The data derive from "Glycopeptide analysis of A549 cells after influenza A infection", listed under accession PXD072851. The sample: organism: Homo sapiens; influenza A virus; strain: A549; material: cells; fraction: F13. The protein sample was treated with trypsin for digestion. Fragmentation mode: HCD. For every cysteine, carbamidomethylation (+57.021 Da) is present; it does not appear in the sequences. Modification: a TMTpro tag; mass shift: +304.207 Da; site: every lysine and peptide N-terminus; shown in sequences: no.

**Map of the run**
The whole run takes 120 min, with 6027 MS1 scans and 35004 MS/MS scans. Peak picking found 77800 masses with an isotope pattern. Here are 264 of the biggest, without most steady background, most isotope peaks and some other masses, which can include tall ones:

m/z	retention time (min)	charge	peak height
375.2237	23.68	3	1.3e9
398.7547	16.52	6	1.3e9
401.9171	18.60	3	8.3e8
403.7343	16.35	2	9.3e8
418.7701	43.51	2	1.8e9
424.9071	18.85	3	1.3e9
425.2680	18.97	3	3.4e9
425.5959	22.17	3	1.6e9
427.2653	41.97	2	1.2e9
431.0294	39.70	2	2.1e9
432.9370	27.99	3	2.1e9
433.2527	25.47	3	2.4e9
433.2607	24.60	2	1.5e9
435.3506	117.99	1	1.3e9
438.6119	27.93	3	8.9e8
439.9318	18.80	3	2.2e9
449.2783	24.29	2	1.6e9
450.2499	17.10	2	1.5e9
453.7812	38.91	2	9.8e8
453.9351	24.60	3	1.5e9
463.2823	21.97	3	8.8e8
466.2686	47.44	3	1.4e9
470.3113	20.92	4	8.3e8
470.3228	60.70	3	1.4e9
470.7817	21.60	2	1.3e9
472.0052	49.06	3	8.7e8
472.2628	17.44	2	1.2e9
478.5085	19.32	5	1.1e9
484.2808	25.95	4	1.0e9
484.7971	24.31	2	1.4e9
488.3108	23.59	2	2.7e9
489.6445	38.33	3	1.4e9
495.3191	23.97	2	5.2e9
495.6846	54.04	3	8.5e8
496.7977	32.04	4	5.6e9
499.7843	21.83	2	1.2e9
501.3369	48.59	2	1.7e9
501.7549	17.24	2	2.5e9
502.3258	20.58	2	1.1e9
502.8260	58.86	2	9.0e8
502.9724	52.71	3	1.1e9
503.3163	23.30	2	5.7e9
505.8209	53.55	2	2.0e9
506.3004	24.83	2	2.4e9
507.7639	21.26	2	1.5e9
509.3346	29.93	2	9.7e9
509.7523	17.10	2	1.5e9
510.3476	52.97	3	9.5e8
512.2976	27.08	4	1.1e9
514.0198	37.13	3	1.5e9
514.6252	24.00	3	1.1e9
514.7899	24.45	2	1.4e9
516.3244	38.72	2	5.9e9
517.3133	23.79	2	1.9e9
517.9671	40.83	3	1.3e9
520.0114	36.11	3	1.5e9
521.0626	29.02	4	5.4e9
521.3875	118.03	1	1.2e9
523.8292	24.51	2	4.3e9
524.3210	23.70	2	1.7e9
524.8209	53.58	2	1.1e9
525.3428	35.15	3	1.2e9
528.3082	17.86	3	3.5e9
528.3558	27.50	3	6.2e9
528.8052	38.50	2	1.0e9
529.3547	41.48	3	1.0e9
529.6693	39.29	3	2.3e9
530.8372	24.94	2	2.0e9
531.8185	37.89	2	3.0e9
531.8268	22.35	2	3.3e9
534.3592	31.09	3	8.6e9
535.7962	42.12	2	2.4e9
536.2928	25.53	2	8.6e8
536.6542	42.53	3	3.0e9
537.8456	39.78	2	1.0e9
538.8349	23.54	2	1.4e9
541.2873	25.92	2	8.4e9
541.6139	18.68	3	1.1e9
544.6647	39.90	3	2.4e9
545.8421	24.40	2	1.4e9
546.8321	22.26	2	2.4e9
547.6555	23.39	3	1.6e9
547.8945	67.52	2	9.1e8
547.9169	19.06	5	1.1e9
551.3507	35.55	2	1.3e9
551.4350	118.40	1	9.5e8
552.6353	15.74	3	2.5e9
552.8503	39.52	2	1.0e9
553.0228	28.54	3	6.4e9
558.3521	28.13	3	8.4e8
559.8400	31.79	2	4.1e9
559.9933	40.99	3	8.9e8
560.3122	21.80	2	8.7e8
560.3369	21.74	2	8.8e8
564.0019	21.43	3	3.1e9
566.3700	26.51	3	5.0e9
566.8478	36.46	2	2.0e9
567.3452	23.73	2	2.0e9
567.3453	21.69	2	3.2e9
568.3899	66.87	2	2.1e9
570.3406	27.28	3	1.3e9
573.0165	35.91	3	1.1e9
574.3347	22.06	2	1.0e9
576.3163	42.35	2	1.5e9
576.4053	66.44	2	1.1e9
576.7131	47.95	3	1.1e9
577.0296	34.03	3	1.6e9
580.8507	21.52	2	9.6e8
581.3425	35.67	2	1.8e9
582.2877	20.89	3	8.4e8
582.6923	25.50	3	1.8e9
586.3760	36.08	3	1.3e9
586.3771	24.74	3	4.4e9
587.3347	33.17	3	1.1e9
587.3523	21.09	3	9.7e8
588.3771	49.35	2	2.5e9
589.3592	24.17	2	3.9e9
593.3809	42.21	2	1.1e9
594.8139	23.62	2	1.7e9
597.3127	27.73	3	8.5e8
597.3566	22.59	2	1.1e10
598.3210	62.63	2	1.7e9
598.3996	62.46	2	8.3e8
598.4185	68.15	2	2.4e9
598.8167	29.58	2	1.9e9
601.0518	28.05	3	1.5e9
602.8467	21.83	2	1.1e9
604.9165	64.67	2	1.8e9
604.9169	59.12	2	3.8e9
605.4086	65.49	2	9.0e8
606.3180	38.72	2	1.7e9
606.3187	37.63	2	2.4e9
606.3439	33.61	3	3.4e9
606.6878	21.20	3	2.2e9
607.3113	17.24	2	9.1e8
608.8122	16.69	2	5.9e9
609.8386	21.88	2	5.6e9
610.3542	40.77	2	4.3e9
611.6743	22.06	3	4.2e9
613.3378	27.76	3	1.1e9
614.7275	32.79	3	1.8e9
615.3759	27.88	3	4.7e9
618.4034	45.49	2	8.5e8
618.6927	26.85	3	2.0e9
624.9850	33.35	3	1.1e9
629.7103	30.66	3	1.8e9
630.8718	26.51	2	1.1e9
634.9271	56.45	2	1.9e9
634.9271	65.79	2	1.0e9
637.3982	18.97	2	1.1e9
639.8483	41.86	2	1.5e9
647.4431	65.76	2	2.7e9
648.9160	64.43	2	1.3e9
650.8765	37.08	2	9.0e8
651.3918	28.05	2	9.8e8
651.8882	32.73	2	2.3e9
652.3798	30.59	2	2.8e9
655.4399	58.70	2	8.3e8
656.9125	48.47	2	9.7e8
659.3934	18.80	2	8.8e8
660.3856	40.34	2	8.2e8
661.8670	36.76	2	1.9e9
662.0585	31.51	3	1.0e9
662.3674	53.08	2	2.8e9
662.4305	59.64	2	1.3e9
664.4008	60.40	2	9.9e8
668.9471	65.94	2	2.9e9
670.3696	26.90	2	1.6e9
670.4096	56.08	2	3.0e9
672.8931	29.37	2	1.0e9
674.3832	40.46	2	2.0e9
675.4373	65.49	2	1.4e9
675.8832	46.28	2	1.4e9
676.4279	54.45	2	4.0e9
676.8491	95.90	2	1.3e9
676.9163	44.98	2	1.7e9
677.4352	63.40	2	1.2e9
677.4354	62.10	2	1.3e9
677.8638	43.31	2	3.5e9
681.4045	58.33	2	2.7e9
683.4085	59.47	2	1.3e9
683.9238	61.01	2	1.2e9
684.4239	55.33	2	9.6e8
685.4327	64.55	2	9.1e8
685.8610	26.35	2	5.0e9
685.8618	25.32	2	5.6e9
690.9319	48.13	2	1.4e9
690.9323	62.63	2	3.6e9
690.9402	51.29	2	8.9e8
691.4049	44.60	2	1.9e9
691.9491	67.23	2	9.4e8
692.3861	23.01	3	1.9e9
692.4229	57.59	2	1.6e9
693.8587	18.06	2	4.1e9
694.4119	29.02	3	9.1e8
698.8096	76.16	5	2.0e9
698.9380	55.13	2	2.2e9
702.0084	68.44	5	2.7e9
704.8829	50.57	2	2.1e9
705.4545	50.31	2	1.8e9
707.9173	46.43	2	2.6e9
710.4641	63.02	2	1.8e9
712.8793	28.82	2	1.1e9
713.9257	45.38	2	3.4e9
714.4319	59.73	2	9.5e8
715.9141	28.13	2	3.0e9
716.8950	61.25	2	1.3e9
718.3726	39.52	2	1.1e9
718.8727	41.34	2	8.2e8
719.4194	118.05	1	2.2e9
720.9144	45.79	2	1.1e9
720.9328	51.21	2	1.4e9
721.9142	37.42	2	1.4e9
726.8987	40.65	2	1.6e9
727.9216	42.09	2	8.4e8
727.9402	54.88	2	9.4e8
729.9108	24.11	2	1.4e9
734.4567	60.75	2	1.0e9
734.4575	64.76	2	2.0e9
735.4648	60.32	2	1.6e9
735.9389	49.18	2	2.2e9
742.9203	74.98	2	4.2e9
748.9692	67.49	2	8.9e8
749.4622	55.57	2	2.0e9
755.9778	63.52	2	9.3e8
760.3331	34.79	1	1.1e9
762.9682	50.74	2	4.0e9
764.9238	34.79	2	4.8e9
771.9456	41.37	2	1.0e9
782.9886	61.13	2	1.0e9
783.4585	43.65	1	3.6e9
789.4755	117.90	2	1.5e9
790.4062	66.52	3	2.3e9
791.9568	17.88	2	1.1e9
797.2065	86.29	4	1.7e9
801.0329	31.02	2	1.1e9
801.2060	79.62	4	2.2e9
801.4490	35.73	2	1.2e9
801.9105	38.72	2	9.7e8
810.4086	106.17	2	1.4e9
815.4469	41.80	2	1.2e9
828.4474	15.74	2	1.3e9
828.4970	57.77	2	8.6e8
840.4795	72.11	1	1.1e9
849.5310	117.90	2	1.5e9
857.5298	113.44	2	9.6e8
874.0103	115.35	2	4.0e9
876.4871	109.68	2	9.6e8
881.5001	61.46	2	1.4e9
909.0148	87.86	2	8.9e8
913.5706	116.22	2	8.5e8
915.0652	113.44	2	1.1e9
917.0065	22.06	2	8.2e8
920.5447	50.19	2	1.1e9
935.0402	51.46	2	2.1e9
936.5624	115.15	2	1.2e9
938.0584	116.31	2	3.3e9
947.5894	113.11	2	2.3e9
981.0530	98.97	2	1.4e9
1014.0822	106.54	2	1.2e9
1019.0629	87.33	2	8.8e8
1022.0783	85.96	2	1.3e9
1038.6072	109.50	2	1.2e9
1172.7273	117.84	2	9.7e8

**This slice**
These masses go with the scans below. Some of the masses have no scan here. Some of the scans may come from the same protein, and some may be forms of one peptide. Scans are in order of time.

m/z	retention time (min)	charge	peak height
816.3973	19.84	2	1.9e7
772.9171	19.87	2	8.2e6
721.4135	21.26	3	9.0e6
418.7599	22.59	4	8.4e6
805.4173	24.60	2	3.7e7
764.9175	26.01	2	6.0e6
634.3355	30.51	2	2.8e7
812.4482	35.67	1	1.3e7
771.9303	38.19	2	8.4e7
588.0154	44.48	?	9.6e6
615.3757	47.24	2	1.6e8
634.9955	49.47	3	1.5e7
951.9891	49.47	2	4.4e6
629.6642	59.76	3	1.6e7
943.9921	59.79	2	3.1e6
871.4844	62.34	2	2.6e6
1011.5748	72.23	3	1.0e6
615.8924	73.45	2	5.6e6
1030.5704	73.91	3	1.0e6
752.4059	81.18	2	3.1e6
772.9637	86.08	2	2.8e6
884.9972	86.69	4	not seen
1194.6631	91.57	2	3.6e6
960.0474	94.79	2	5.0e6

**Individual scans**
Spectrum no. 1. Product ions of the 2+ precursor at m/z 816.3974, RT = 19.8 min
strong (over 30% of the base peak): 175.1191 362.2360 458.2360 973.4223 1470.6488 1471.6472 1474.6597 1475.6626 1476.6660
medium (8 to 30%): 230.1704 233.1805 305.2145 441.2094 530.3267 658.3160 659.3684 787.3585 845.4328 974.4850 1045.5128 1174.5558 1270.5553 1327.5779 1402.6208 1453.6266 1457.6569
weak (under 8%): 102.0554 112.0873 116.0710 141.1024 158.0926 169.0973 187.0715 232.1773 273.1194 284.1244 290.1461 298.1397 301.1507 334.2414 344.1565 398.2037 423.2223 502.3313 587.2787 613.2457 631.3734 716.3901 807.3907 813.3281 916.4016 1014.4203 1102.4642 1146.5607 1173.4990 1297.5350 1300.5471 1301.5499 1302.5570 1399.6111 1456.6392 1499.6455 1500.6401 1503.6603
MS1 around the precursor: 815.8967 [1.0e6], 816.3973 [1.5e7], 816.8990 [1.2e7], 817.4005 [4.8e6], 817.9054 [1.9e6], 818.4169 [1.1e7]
Peptide: GPAEGEEAEPADR [firm, 99%]
Source protein: Protein phosphatase 1 regulatory subunit 12C (PPP1R12C, Q9BZL4)
Assigned peaks: 102.0554 Imm-E, 112.0873 Imm-R-NH3, 141.1024 int PA-CO, 158.0926 y1-NH3, 169.0973 int PA, 175.1191 y1, 187.0715 int EG, 273.1194 y2-NH3, 284.1244 int PAD, 290.1461 y2, 298.1397 int PAE, 305.2145 cleaved tag, 334.2414 a1, 344.1565 y3-NH3, 362.2360 b1, 441.2094 y4-NH3, 458.2360 y4, 502.3313 a3, 530.3267 b3, 587.2787 y5, 613.2457 int PAEGEE, 631.3734 a4, 658.3160 y6, 659.3684 b4, 716.3901 b5, 787.3585 y7, 807.3907 precursor-H2O++, 845.4328 b6, 916.4016 y8, 973.4223 y9, 1045.5128 b8, 1102.4642 y10, 1146.5607 a9, 1173.4990 y11, 1174.5558 b9, 1270.5553 y12

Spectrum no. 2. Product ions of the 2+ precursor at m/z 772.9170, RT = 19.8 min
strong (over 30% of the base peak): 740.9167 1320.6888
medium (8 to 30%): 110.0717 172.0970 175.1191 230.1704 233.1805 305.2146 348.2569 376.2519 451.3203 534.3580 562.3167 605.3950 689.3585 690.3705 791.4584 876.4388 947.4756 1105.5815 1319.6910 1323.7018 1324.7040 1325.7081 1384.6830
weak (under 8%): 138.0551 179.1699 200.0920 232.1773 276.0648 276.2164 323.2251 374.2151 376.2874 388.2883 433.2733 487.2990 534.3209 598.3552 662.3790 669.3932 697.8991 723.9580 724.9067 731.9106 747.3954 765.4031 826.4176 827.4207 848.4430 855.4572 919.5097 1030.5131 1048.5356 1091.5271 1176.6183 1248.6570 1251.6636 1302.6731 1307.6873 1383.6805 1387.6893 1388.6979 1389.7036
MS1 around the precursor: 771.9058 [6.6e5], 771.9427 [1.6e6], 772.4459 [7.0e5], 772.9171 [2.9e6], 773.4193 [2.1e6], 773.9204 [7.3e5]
Peptide: AGEQGEAM(+15.99)K [firm, 99%]
Source protein: Protein PRRC2B (PRRC2B, Q5JSZ5)
Assigned peaks: 305.2146 cleaved tag, 348.2569 a1, 376.2519 b1, 433.2733 b2, 451.3203 y1, 534.3209 a3, 534.3580 y2-CH4SO, 562.3167 b3, 598.3552 y2, 605.3950 y3-CH4SO, 662.3790 a4, 669.3932 y3, 690.3705 b4, 740.9167 precursor-CH4SO++, 747.3954 b5, 791.4584 y5-CH4SO, 848.4430 a6, 855.4572 y5, 876.4388 b6, 947.4756 b7, 1030.5131 b8-CH4SO, 1105.5815 y8-CH4SO

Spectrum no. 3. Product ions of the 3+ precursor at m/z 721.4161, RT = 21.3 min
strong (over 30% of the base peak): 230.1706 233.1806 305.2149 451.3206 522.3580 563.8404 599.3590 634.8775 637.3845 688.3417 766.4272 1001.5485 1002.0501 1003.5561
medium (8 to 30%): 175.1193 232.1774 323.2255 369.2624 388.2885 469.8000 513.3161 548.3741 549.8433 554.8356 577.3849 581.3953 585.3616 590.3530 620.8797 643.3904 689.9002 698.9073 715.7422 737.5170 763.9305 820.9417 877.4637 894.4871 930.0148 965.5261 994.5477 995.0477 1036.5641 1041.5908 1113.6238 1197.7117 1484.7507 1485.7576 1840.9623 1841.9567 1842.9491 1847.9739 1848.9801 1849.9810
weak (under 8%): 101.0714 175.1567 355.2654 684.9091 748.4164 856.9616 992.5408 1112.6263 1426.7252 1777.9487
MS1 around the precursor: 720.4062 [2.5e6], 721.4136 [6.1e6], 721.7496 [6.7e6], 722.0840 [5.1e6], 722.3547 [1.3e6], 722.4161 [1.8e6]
Peptide: KSNSTAAQEDAK [firm, 99%]
Source protein: Zinc finger protein 185 (ZNF185, O15231)
Assigned peaks: 101.0714 Imm-Q, 305.2149 cleaved tag, 369.2624 b1++, 451.3206 y1, 469.8000 b3++, 513.3161 b4++, 522.3580 y2, 554.8356 b5-H2O++, 563.8404 b5++, 590.3530 b6-H2O++, 599.3590 b6++, 634.8775 b7++, 637.3845 y3, 689.9002 b8-H2O++, 698.9073 b8++, 715.7422 precursor-NH3+++, 737.5170 b1, 748.4164 y4-H2O, 766.4272 y4, 820.9417 b10++, 877.4637 y5-NH3, 894.4871 y5, 965.5261 y6, 1036.5641 y7, 1197.7117 b6

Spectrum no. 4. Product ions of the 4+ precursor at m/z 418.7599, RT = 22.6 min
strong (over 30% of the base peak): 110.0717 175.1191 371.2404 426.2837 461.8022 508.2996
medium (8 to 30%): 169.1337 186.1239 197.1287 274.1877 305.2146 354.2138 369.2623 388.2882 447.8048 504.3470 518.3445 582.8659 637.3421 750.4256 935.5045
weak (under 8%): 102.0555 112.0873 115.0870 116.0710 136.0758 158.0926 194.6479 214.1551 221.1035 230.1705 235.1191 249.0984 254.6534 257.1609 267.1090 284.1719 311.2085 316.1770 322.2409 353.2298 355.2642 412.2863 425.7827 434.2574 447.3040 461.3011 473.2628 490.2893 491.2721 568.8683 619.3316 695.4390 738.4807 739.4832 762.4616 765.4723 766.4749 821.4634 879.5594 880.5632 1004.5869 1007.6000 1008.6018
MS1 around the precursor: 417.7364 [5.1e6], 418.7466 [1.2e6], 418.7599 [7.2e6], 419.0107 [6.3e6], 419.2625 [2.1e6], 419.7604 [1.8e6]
Peptide: KNAIEHPVR [firm, 99%]
Source protein: Transmembrane 9 superfamily member 2 (TM9SF2, Q99805)
Assigned peaks: 102.0555 Imm-E, 110.0717 Imm-H, 112.0873 Imm-R-NH3, 158.0926 y1-NH3, 169.1337 int PV-CO, 175.1191 y1, 186.1239 y3++, 197.1287 int PV, 235.1191 int HP, 249.0984 int EH-H2O, 254.6534 y4++, 257.1609 y2-NH3, 267.1090 int EH, 274.1877 y2, 305.2146 cleaved tag, 353.2298 y3-H2O, 354.2138 y3-NH3, 369.2623 b1++, 371.2404 y3, 426.2837 b2++, 461.8022 b3++, 490.2893 y4-H2O, 491.2721 y4-NH3, 508.2996 y4, 518.3445 b4++, 582.8659 b5++, 619.3316 y5-H2O, 637.3421 y5, 750.4256 y6, 821.4634 y7, 935.5045 y8

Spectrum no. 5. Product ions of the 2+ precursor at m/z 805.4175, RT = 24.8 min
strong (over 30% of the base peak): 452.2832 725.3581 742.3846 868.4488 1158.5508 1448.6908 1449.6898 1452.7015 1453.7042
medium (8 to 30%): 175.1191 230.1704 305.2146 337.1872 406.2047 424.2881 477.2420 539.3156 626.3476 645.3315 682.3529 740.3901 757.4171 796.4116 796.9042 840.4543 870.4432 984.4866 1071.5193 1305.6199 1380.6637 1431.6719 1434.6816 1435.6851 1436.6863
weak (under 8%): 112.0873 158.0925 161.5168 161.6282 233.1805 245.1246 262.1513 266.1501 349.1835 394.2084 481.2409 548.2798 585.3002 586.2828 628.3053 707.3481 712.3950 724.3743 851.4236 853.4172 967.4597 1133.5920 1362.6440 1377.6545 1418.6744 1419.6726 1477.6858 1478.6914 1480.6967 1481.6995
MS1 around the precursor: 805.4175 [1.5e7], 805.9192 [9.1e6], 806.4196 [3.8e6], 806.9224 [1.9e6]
Peptide: FSSNQPPAAGSSR [firm, 99%]
Source protein: Inverted formin-2 (INF2, Q27J81)
Assigned peaks: 112.0873 Imm-R-NH3, 158.0925 y1-NH3, 175.1191 y1, 245.1246 y2-NH3, 262.1513 y2, 266.1501 int PPA, 305.2146 cleaved tag, 337.1872 int PPAA, 349.1835 y3, 394.2084 int QPPA, 406.2047 y4, 424.2881 a1, 452.2832 b1, 477.2420 y5, 481.2409 int PPAAGS, 539.3156 b2, 548.2798 y6, 626.3476 b3, 628.3053 y7-NH3, 645.3315 y7, 712.3950 a4, 724.3743 y8-H2O, 725.3581 y8-NH3, 740.3901 b4, 742.3846 y8, 796.4116 precursor-H2O++, 796.9042 precursor-NH3++, 840.4543 a5, 851.4236 b5-NH3, 853.4172 y9-NH3, 868.4488 b5, 870.4432 y9, 967.4597 y10-NH3, 984.4866 y10, 1071.5193 y11, 1133.5920 b8, 1158.5508 y12

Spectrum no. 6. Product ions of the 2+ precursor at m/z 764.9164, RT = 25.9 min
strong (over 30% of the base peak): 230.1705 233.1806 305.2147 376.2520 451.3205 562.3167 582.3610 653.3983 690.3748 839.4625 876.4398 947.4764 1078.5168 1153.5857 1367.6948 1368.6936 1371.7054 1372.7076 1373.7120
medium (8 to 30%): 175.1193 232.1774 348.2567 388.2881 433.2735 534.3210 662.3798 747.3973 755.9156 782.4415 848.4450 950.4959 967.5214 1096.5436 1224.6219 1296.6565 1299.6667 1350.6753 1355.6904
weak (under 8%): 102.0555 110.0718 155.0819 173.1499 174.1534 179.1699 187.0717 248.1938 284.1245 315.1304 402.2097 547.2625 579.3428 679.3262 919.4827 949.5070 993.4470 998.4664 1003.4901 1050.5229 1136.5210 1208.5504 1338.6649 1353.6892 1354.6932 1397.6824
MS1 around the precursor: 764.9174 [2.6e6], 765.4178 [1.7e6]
Compared with scan 2, this peptide measures about 16.00 Da lighter. The peaks in common include scan 2's b1, b2, b3, b4, b5, b6, b7 and y1. Moved by the same mass: that scan's y2 to 582.3610, y3 to 653.3983, y5 to 839.4625.
Peptide: AGEQGEAMK [firm, 99%]
Source protein: Protein PRRC2B (PRRC2B, Q5JSZ5)
Assigned peaks: 102.0555 Imm-E, 187.0717 int GE, 305.2147 cleaved tag, 315.1304 int GEQ, 348.2567 a1, 376.2520 b1, 433.2735 b2, 451.3205 y1, 534.3210 a3, 562.3167 b3, 582.3610 y2, 653.3983 y3, 662.3798 a4, 690.3748 b4, 747.3973 b5, 755.9156 precursor-H2O++, 782.4415 y4, 839.4625 y5, 848.4450 a6, 876.4398 b6, 919.4827 a7, 947.4764 b7, 949.5070 y6-H2O, 950.4959 y6-NH3, 967.5214 y6, 1050.5229 a8, 1078.5168 b8, 1153.5857 y8

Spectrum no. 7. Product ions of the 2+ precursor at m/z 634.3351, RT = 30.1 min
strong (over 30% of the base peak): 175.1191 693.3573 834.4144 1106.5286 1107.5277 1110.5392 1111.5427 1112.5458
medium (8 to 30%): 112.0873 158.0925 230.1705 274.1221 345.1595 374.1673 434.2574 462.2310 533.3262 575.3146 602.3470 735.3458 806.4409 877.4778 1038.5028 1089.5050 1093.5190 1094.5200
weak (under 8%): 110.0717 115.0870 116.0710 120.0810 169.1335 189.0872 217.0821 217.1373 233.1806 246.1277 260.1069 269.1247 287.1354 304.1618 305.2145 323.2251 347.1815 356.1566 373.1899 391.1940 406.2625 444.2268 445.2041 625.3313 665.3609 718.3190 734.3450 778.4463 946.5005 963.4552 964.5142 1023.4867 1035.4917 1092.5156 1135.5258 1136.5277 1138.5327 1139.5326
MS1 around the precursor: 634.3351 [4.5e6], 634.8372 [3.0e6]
Peptide: EVCLASER [firm, 99%]
Source protein: DNA mismatch repair protein Msh6 (MSH6, P52701)
Assigned peaks: 112.0873 Imm-R-NH3, 158.0925 y1-NH3, 175.1191 y1, 287.1354 y2-NH3, 304.1618 y2, 305.2145 cleaved tag, 345.1595 int CLA, 373.1899 int VCL, 374.1673 y3-NH3, 391.1940 y3, 406.2625 a1, 434.2574 b1, 444.2268 int VCLA, 445.2041 y4-NH3, 462.2310 y4, 533.3262 b2, 575.3146 y5, 625.3313 precursor-H2O++, 665.3609 a3, 693.3573 b3, 718.3190 y6-NH3, 735.3458 y6, 778.4463 a4, 806.4409 b4, 834.4144 y7, 877.4778 b5, 946.5005 b6-H2O, 964.5142 b6

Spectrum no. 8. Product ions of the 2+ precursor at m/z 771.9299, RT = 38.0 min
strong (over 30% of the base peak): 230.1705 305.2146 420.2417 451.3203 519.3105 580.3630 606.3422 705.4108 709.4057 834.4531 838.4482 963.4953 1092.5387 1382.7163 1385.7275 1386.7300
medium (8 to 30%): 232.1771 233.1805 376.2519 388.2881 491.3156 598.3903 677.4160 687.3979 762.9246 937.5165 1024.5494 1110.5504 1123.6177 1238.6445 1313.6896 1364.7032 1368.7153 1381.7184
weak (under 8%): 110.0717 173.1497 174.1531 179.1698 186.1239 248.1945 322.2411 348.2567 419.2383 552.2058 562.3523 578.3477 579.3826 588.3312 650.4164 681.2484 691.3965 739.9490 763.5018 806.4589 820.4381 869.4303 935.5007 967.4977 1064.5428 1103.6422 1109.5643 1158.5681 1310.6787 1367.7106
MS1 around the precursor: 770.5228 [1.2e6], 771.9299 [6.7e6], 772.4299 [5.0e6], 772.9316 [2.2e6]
Peptide: DVSVEEEK [firm, 99%]
Source protein: Cytochrome b-245 chaperone 1 (CYBC1, Q9BQA9)
Assigned peaks: 305.2146 cleaved tag, 420.2417 b1, 451.3203 y1, 491.3156 a2, 519.3105 b2, 562.3523 y2-H2O, 578.3477 a3, 580.3630 y2, 588.3312 b3-H2O, 606.3422 b3, 677.4160 a4, 687.3979 b4-H2O, 691.3965 y3-H2O, 705.4108 b4, 709.4057 y3, 762.9246 precursor-H2O++, 806.4589 a5, 820.4381 y4-H2O, 834.4531 b5, 838.4482 y4, 935.5007 a6, 937.5165 y5, 963.4953 b6, 1024.5494 y6, 1064.5428 a7, 1092.5387 b7, 1123.6177 y7

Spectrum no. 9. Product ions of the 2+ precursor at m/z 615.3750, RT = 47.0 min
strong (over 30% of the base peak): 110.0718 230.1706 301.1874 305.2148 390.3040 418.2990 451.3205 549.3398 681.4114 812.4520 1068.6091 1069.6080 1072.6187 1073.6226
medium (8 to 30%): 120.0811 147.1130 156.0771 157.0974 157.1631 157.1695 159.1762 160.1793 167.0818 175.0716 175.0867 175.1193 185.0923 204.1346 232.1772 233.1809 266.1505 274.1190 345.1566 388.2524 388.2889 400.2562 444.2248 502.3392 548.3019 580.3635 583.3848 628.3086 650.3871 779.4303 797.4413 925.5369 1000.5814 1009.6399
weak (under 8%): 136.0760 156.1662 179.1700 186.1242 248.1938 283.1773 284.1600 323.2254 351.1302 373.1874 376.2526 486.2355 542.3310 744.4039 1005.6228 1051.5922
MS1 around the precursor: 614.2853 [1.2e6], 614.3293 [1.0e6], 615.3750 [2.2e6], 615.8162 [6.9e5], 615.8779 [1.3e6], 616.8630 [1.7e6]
Peptide: no peptide assigned

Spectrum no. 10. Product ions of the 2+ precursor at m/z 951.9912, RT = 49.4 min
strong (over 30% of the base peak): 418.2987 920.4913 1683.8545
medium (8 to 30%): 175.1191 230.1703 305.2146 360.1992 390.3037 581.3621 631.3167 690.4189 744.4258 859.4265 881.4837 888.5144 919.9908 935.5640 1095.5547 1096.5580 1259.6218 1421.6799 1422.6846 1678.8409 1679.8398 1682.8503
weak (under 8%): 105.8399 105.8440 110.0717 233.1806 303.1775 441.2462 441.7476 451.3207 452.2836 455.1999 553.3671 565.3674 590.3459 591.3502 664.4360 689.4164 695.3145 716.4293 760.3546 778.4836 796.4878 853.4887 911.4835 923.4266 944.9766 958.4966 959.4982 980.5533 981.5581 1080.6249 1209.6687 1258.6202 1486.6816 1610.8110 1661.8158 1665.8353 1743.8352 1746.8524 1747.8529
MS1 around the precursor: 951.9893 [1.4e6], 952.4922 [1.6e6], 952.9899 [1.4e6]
Peptide: IYYHVVETGSM(+15.99)GAR [firm, 99%]
Source protein: Transmembrane 9 superfamily member 2 (TM9SF2, Q99805)
Assigned peaks: 110.0717 Imm-H, 175.1191 y1, 303.1775 y3, 305.2146 cleaved tag, 390.3037 a1, 418.2987 b1, 553.3671 a2, 581.3621 b2, 631.3167 y7-CH4SO, 695.3145 y7, 716.4293 a3, 744.4258 b3, 760.3546 y8-CH4SO, 853.4887 a4, 859.4265 y9-CH4SO, 881.4837 b4, 919.9908 precursor-CH4SO++, 923.4266 y9, 958.4966 y10-CH4SO, 959.4982 y10-CH4SO iso1, 980.5533 b5, 981.5581 b5 iso1, 1095.5547 y11-CH4SO, 1096.5580 y11-CH4SO iso1, 1258.6202 y12-CH4SO, 1421.6799 y13-CH4SO

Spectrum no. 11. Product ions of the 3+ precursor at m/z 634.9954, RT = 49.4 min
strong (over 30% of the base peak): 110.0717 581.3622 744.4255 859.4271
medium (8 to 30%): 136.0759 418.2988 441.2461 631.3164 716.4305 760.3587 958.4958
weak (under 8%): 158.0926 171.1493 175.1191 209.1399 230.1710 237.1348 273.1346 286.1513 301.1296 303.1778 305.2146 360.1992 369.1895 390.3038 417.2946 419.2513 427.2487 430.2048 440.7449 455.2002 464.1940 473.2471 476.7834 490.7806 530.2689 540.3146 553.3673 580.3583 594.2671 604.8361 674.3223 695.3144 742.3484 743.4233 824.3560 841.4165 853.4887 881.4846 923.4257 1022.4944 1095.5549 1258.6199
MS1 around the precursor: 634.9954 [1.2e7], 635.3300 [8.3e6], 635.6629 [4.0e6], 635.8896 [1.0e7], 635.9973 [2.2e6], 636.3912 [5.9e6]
The same neutral mass as scan 10, in a different charge state and at about the same time. The peaks in common include that scan's b1, b2, b3, b4, y1, y3, y7 and y9.
Peptide: IYYHVVETGSM(+15.99)GAR [firm, 99%]
Source protein: Transmembrane 9 superfamily member 2 (TM9SF2, Q99805)
Assigned peaks: 110.0717 Imm-H, 136.0759 Imm-Y, 158.0926 y1-NH3, 175.1191 y1, 209.1399 int HV-CO, 237.1348 int HV, 273.1346 int YH-CO, 286.1513 y3-NH3, 301.1296 int YH, 303.1778 y3, 305.2146 cleaved tag, 390.3038 a1, 418.2988 b1, 441.2461 b4++, 464.1940 int YYH, 473.2471 y5-CH4SO, 490.7806 b5++, 530.2689 y6-CH4SO, 540.3146 b6++, 553.3673 a2, 581.3622 b2, 594.2671 y6, 604.8361 b7++, 631.3164 y7-CH4SO, 695.3144 y7, 716.4305 a3, 744.4255 b3, 760.3587 y8-CH4SO, 824.3560 y8, 853.4887 a4, 859.4271 y9-CH4SO, 881.4846 b4, 923.4257 y9, 958.4958 y10-CH4SO, 1022.4944 y10, 1095.5549 y11-CH4SO, 1258.6199 y12-CH4SO

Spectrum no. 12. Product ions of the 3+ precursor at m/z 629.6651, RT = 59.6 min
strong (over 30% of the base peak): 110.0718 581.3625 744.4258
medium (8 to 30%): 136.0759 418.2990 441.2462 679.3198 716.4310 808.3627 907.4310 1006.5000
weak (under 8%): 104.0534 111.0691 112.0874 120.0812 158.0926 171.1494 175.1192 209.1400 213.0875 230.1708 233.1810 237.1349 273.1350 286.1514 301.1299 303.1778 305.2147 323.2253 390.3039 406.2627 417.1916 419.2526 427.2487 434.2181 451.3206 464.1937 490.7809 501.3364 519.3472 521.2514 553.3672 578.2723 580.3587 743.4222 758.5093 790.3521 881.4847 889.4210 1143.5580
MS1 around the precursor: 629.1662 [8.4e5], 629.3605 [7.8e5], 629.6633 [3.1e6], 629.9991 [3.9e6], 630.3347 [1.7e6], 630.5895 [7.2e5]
Against scan 11, this peptide measures about 15.99 Da lighter. The peaks in common include scan 11's b1, b2, b3, b4, b4++, b5++, y1 and y3. Moved by the same mass: scan 11's y6 to 578.2723, y7 to 679.3198, y8 to 808.3627, y9 to 907.4310, y10 to 1006.5000.
Peptide: IYYHVVETGSMGAR [firm, 99%]
Source protein: Transmembrane 9 superfamily member 2 (TM9SF2, Q99805)
Assigned peaks: 104.0534 Imm-M, 110.0718 Imm-H, 112.0874 Imm-R-NH3, 136.0759 Imm-Y, 158.0926 y1-NH3, 175.1192 y1, 209.1400 int HV-CO, 237.1349 int HV, 273.1350 int YH-CO, 286.1514 y3-NH3, 301.1299 int YH, 303.1778 y3, 305.2147 cleaved tag, 390.3039 a1, 417.1916 y4-NH3, 418.2990 b1, 434.2181 y4, 441.2462 b4++, 464.1937 int YYH, 490.7809 b5++, 521.2514 y5, 553.3672 a2, 578.2723 y6, 581.3625 b2, 679.3198 y7, 716.4310 a3, 744.4258 b3, 790.3521 y8-H2O, 808.3627 y8, 881.4847 b4, 889.4210 y9-H2O, 907.4310 y9, 1006.5000 y10, 1143.5580 y11

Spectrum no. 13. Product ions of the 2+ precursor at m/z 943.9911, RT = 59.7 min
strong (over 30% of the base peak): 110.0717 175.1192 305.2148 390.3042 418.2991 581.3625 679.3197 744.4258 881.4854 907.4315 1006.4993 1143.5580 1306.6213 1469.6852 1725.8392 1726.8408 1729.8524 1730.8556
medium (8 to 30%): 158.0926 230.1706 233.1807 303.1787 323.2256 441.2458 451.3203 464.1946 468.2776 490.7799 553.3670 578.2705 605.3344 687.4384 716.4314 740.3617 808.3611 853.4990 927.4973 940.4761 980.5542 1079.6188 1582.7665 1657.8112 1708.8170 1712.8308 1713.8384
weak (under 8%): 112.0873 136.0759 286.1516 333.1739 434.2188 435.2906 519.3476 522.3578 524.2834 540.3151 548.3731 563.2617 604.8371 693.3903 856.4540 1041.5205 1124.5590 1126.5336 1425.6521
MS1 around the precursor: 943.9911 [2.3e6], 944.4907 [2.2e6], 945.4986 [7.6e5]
Same neutral mass as scan 12, in a different charge state and at about the same time. The peaks in common include that scan's y3, y4, y6, y7, y8, y9, y10 and y11.
Peptide: IYYHVVETGSMGAR [firm, 99%]
Source protein: Transmembrane 9 superfamily member 2 (TM9SF2, Q99805)
Assigned peaks: 110.0717 Imm-H, 112.0873 Imm-R-NH3, 136.0759 Imm-Y, 158.0926 y1-NH3, 175.1192 y1, 286.1516 y3-NH3, 303.1787 y3, 305.2148 cleaved tag, 390.3042 a1, 418.2991 b1, 434.2188 y4, 464.1946 int YYH, 553.3670 a2, 563.2617 int YYHV, 578.2705 y6, 581.3625 b2, 604.8371 b7++, 605.3344 b7++ iso1, 679.3197 y7, 716.4314 a3, 744.4258 b3, 808.3611 y8, 881.4854 b4, 907.4315 y9, 980.5542 b5, 1006.4993 y10, 1079.6188 b6, 1126.5336 y11-NH3, 1143.5580 y11, 1306.6213 y12, 1469.6852 y13

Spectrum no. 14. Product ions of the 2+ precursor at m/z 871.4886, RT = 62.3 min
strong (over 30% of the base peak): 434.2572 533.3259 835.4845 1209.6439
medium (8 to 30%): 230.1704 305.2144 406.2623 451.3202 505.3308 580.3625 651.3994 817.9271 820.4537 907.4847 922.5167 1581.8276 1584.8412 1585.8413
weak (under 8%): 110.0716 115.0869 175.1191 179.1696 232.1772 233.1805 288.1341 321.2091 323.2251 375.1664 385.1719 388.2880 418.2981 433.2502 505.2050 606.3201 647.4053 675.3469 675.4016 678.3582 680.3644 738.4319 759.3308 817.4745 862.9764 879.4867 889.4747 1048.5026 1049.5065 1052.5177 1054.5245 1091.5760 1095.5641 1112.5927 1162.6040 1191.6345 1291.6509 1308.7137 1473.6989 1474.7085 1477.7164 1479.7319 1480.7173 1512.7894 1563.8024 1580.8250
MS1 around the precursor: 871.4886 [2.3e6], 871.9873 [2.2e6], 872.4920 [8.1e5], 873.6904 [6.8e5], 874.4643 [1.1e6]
Peptide: EVPW(+3.99)SPSAEK [good, 90%]
Source protein: Protein PRRC2B (PRRC2B, Q5JSZ5)
Assigned peaks: 288.1341 int PW(+3.99), 305.2144 cleaved tag, 375.1664 int PW(+3.99)S, 385.1719 int PSAE, 406.2623 a1, 434.2572 b1, 451.3202 y1, 505.3308 a2, 533.3259 b2, 580.3625 y2, 651.3994 y3, 738.4319 y4, 817.4745 y5-H2O, 820.4537 b4, 835.4845 y5, 862.9764 precursor-NH3++, 879.4867 a5, 889.4747 b5-H2O, 907.4847 b5, 922.5167 y6, 1091.5760 b7, 1095.5641 y7-NH3, 1112.5927 y7, 1162.6040 b8, 1191.6345 y8-H2O, 1209.6439 y8, 1291.6509 b9, 1308.7137 y9

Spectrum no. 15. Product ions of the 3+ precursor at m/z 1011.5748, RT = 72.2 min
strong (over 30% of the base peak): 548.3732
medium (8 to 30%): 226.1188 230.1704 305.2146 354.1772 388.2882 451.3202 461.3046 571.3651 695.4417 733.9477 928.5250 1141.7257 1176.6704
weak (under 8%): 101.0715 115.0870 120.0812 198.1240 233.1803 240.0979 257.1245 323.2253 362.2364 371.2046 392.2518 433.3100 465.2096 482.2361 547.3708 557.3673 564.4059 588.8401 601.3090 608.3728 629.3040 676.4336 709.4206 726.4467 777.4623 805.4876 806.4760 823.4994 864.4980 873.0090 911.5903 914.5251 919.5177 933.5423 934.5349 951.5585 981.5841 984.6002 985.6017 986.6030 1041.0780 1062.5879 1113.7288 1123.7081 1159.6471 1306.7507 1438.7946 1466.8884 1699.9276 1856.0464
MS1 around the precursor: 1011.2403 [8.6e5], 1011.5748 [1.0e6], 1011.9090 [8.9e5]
Peptide: GVFTKPIDSSSQPQQQFPK with an M+1 precursor [firm, 99%]
Source protein: Zinc finger protein 185 (ZNF185, O15231)
Assigned peaks: 101.0715 Imm-Q, 120.0812 Imm-F, 198.1240 int QP-CO, 226.1188 int QP, 257.1245 int QQ, 305.2146 cleaved tag, 354.1772 int QPQ, 362.2364 b1, 433.3100 a2, 451.3202 y1, 461.3046 b2, 482.2361 int QPQQ, 548.3732 y2, 571.3651 b5++, 588.8401 y7++, 608.3728 b3, 629.3040 int PQQQF, 676.4336 b7++, 695.4417 y3, 709.4206 b4, 733.9477 b8++, 777.4623 b9++, 805.4876 y4-H2O, 806.4760 y4-NH3, 823.4994 y4, 864.4980 b11++, 919.5177 b12-H2O++, 928.5250 b12++, 934.5349 y5-NH3, 951.5585 y5, 1041.0780 b14++, 1062.5879 y6-NH3, 1113.7288 a5, 1123.7081 b5-H2O, 1141.7257 b5, 1159.6471 y7-NH3, 1176.6704 y7, 1466.8884 b8, 1856.0464 b12

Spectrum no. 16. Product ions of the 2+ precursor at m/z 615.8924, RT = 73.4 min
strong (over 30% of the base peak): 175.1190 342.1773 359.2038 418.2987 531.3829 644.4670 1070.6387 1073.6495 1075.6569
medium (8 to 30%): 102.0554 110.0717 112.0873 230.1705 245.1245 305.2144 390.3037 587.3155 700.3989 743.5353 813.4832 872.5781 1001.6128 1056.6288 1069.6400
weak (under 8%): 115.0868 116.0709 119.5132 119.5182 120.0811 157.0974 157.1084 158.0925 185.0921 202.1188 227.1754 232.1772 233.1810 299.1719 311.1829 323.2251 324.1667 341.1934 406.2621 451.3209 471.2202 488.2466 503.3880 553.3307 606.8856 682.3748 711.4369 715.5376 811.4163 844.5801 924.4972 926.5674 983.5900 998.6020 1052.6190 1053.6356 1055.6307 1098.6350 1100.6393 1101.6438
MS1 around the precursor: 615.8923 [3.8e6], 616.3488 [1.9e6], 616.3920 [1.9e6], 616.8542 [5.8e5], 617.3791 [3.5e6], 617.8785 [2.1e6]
Peptide: LLLVEPSR [firm, 99%]
Source protein: Origin recognition complex subunit 1 (ORC1, Q13415)
Assigned peaks: 102.0554 Imm-E, 112.0873 Imm-R-NH3, 157.0974 int PS-CO, 157.1084 y1-H2O, 158.0925 y1-NH3, 175.1190 y1, 185.0921 int PS, 227.1754 int LL, 245.1245 y2-NH3, 305.2144 cleaved tag, 341.1934 y3-H2O, 342.1773 y3-NH3, 359.2038 y3, 390.3037 a1, 418.2987 b1, 471.2202 y4-NH3, 488.2466 y4, 503.3880 a2, 531.3829 b2, 587.3155 y5, 606.8856 precursor-H2O++, 644.4670 b3, 700.3989 y6, 715.5376 a4, 743.5353 b4, 813.4832 y7, 844.5801 a5, 872.5781 b5

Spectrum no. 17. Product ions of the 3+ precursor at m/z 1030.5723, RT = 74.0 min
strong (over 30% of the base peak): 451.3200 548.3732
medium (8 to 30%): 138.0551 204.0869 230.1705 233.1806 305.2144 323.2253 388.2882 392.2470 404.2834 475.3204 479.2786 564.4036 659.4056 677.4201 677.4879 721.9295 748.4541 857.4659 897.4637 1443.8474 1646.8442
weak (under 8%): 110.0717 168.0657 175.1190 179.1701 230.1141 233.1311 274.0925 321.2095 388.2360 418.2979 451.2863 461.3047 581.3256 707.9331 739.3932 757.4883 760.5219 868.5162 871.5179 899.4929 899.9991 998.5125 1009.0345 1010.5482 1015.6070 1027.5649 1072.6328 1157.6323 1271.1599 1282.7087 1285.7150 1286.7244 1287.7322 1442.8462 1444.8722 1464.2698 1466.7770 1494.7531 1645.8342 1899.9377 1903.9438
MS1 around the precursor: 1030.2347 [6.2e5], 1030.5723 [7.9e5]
Peptide: SSPYGTLKPEEMSGPGLAEPK with an M+2 precursor [firm, 99%]
Source protein: Protein PRRC2B (PRRC2B, Q5JSZ5)
Assigned peaks: 305.2144 cleaved tag, 392.2470 b1, 451.2863 a2, 451.3200 y1, 479.2786 b2, 548.3732 y2, 659.4056 y3-H2O, 677.4201 y3, 721.9295 b8++, 739.3932 b4, 748.4541 y4, 897.4637 b6, 899.4929 b11++, 899.9991 b11++ iso1, 1010.5482 b7, 1015.6070 y7, 1072.6328 y8, 1442.8462 b8, 1443.8474 b8 iso1, 1645.8342 y13, 1646.8442 y13 iso1

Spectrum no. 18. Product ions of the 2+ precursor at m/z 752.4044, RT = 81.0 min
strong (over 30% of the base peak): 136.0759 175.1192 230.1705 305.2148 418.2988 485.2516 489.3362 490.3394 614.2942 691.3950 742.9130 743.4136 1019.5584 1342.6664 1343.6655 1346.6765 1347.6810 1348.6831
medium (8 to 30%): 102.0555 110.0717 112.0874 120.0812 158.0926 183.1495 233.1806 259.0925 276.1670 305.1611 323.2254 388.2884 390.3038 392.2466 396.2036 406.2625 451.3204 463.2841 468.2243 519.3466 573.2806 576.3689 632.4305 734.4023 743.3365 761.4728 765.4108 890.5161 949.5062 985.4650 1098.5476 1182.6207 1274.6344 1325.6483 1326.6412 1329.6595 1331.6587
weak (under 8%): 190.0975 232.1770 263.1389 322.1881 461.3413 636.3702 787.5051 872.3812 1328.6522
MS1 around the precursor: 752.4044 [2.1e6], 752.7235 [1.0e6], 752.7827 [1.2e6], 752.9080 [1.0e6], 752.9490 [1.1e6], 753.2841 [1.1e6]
Peptide: TLLEEEYFR [firm, 99%]
Source protein: DNA mismatch repair protein Msh6 (MSH6, P52701)
Assigned peaks: 102.0555 Imm-E, 112.0874 Imm-R-NH3, 120.0812 Imm-F, 136.0759 Imm-Y, 158.0926 y1-NH3, 175.1192 y1, 305.1611 y2-NH3, 305.2148 cleaved tag, 322.1881 y2, 406.2625 b1, 468.2243 y3-NH3, 485.2516 y3, 519.3466 b2, 614.2942 y4, 632.4305 b3, 743.3365 y5, 761.4728 b4, 872.3812 y6, 890.5161 b5, 985.4650 y7, 1019.5584 b6, 1098.5476 y8, 1182.6207 b7

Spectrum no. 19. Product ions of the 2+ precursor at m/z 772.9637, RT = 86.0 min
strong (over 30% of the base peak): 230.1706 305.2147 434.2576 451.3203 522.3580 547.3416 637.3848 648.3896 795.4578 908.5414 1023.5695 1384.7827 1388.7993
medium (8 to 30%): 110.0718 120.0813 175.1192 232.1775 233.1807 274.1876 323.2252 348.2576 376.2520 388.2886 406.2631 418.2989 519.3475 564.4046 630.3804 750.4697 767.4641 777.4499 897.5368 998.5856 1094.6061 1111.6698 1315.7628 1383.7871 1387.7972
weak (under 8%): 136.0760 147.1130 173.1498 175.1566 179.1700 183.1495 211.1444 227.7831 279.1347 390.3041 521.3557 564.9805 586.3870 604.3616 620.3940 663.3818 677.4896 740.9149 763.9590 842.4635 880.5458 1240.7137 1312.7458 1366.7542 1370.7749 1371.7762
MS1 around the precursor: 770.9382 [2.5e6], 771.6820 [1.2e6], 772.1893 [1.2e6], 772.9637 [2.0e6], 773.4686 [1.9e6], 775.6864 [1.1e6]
Peptide: EITFLDAK [firm, 99%]
Source protein: Inverted formin-2 (INF2, Q27J81)
Assigned peaks: 120.0813 Imm-F, 305.2147 cleaved tag, 406.2631 a1, 434.2576 b1, 451.3203 y1, 519.3475 a2, 522.3580 y2, 547.3416 b2, 620.3940 a3, 630.3804 b3-H2O, 637.3848 y3, 648.3896 b3, 750.4697 y4, 763.9590 precursor-H2O++, 767.4641 a4, 777.4499 b4-H2O, 795.4578 b4, 880.5458 a5, 897.5368 y5, 908.5414 b5, 998.5856 y6, 1023.5695 b6, 1094.6061 b7, 1111.6698 y7

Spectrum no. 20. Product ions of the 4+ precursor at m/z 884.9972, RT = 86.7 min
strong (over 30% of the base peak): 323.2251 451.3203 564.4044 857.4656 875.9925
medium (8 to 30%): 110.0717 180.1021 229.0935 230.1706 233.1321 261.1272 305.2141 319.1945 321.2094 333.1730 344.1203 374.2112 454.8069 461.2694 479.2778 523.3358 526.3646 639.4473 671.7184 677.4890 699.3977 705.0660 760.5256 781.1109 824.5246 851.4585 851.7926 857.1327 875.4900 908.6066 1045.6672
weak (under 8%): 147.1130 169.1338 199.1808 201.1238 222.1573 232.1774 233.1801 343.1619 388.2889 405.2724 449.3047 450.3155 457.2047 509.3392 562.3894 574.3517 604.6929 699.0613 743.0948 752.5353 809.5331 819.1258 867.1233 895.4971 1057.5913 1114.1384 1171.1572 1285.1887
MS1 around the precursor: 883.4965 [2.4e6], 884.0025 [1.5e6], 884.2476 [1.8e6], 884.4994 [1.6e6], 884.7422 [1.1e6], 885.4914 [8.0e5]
Peptide: unassigned

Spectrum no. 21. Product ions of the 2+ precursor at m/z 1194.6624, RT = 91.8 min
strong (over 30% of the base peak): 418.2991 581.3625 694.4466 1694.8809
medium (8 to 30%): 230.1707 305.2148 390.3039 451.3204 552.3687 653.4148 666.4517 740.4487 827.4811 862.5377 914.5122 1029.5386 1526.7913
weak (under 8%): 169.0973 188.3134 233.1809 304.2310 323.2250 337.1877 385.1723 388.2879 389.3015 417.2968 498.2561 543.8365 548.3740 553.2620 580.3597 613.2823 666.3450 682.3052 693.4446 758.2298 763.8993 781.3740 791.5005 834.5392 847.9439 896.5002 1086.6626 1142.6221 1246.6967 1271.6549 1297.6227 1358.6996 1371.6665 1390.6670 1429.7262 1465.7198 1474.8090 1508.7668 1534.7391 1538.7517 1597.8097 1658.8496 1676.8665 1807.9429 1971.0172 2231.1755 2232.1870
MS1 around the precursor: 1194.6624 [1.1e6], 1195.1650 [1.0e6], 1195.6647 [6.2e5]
Peptide: IYIPAPASELDSSSTTK [firm, 99%]
Source protein: Zinc finger protein 185 (ZNF185, O15231)
Assigned peaks: 169.0973 int PA, 305.2148 cleaved tag, 337.1877 int PAPA, 385.1723 int PASE, 390.3039 a1, 418.2991 b1, 451.3204 y1, 498.2561 int PASEL, 552.3687 y2, 553.2620 int PAPASE, 581.3625 b2, 613.2823 int PASELD, 653.4148 y3, 666.4517 a3, 694.4466 b3, 740.4487 y4, 763.8993 y12++, 791.5005 b4, 827.4811 y5, 834.5392 a5, 847.9439 y14++, 862.5377 b5, 896.5002 y6-H2O, 914.5122 y6, 1029.5386 y7, 1142.6221 y8, 1246.6967 b9, 1271.6549 y9, 1358.6996 y10, 1429.7262 y11, 1474.8090 b11, 1508.7668 y12-H2O, 1526.7913 y12, 1676.8665 y14-H2O, 1694.8809 y14, 1971.0172 y16

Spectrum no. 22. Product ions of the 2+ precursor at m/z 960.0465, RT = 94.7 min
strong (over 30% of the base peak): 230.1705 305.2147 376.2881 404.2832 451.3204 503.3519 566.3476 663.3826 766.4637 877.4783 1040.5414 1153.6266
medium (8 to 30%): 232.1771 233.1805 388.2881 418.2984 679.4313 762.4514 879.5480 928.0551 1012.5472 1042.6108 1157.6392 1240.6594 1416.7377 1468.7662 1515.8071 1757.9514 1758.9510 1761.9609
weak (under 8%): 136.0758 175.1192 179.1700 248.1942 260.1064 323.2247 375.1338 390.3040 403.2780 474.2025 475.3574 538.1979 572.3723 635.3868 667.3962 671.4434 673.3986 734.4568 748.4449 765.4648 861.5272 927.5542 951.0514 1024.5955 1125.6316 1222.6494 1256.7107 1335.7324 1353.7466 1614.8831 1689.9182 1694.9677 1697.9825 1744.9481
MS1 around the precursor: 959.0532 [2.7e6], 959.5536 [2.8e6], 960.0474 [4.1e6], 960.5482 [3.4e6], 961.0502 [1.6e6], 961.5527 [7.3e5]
Peptide: VVCVDYISLDK [firm, 99%]
Source protein: AT-rich interactive domain-containing protein 4B (ARID4B, Q4LE39)
Assigned peaks: 136.0758 Imm-Y, 260.1064 int VC, 305.2147 cleaved tag, 375.1338 int CVD, 376.2881 a1, 404.2832 b1, 451.3204 y1, 474.2025 int VCVD, 475.3574 a2, 503.3519 b2, 538.1979 int CVDY, 566.3476 y2, 635.3868 a3, 663.3826 b3, 679.4313 y3, 734.4568 a4, 762.4514 b4, 766.4637 y4, 877.4783 b5, 879.5480 y5, 1012.5472 a6, 1024.5955 y6-H2O, 1040.5414 b6, 1042.6108 y6, 1125.6316 a7, 1153.6266 b7, 1157.6392 y7, 1222.6494 b8-H2O, 1240.6594 b8, 1256.7107 y8, 1335.7324 b9-H2O, 1353.7466 b9, 1416.7377 y9, 1468.7662 b10, 1515.8071 y10

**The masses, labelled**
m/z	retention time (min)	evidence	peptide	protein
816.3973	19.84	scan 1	GPAEGEEAEPADR	PPP1R12C
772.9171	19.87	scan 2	AGEQGEAM(+15.99)K	PRRC2B
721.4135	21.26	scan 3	KSNSTAAQEDAK	ZNF185
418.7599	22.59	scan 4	KNAIEHPVR	TM9SF2
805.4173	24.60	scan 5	FSSNQPPAAGSSR	INF2
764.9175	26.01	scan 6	AGEQGEAMK	PRRC2B
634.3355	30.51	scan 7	EVCLASER	MSH6
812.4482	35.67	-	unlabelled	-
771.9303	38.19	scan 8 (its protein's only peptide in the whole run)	DVSVEEEK	CYBC1 (rests on one peptide)
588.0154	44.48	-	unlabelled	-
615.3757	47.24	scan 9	unlabelled	-
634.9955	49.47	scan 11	IYYHVVETGSM(+15.99)GAR	TM9SF2
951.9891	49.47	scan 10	IYYHVVETGSM(+15.99)GAR	TM9SF2
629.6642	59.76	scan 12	IYYHVVETGSMGAR	TM9SF2
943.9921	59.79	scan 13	IYYHVVETGSMGAR	TM9SF2
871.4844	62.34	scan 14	EVPW(+3.99)SPSAEK	PRRC2B
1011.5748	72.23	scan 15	GVFTKPIDSSSQPQQQFPK with an M+1 precursor	ZNF185
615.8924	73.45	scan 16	LLLVEPSR	ORC1
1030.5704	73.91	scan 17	SSPYGTLKPEEMSGPGLAEPK with an M+2 precursor	PRRC2B
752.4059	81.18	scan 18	TLLEEEYFR	MSH6
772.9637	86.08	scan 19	EITFLDAK	INF2
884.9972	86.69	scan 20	unlabelled	-
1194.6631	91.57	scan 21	IYIPAPASELDSSSTTK	ZNF185
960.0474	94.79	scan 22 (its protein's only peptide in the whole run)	VVCVDYISLDK	ARID4B (rests on one peptide)

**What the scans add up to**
- Scans 2, 6, 14 and 17: 3 peptides of Protein PRRC2B (PRRC2B, Q5JSZ5). These scans cover residues 552-561, 1522-1530 and 1690-1710 of its 2229 residues.
- Scans 3, 15 and 21: 3 peptides of Zinc finger protein 185 (ZNF185, O15231). These scans cover residues 89-107, 387-398 and 557-573 of its 689 residues.
- Scans 4, 10, 11, 12 and 13: 2 peptides of Transmembrane 9 superfamily member 2 (TM9SF2, Q99805). These scans cover residues 216-229 and 495-503 of its 663 residues.
- Scans 5 and 19: 2 peptides of Inverted formin-2 (INF2, Q27J81). These scans cover residues 629-636 and 1116-1128 of its 1249 residues.
- Scans 7 and 18: 2 peptides of DNA mismatch repair protein Msh6 (MSH6, P52701). These scans cover residues 636-644 and 1335-1342 of its 1360 residues.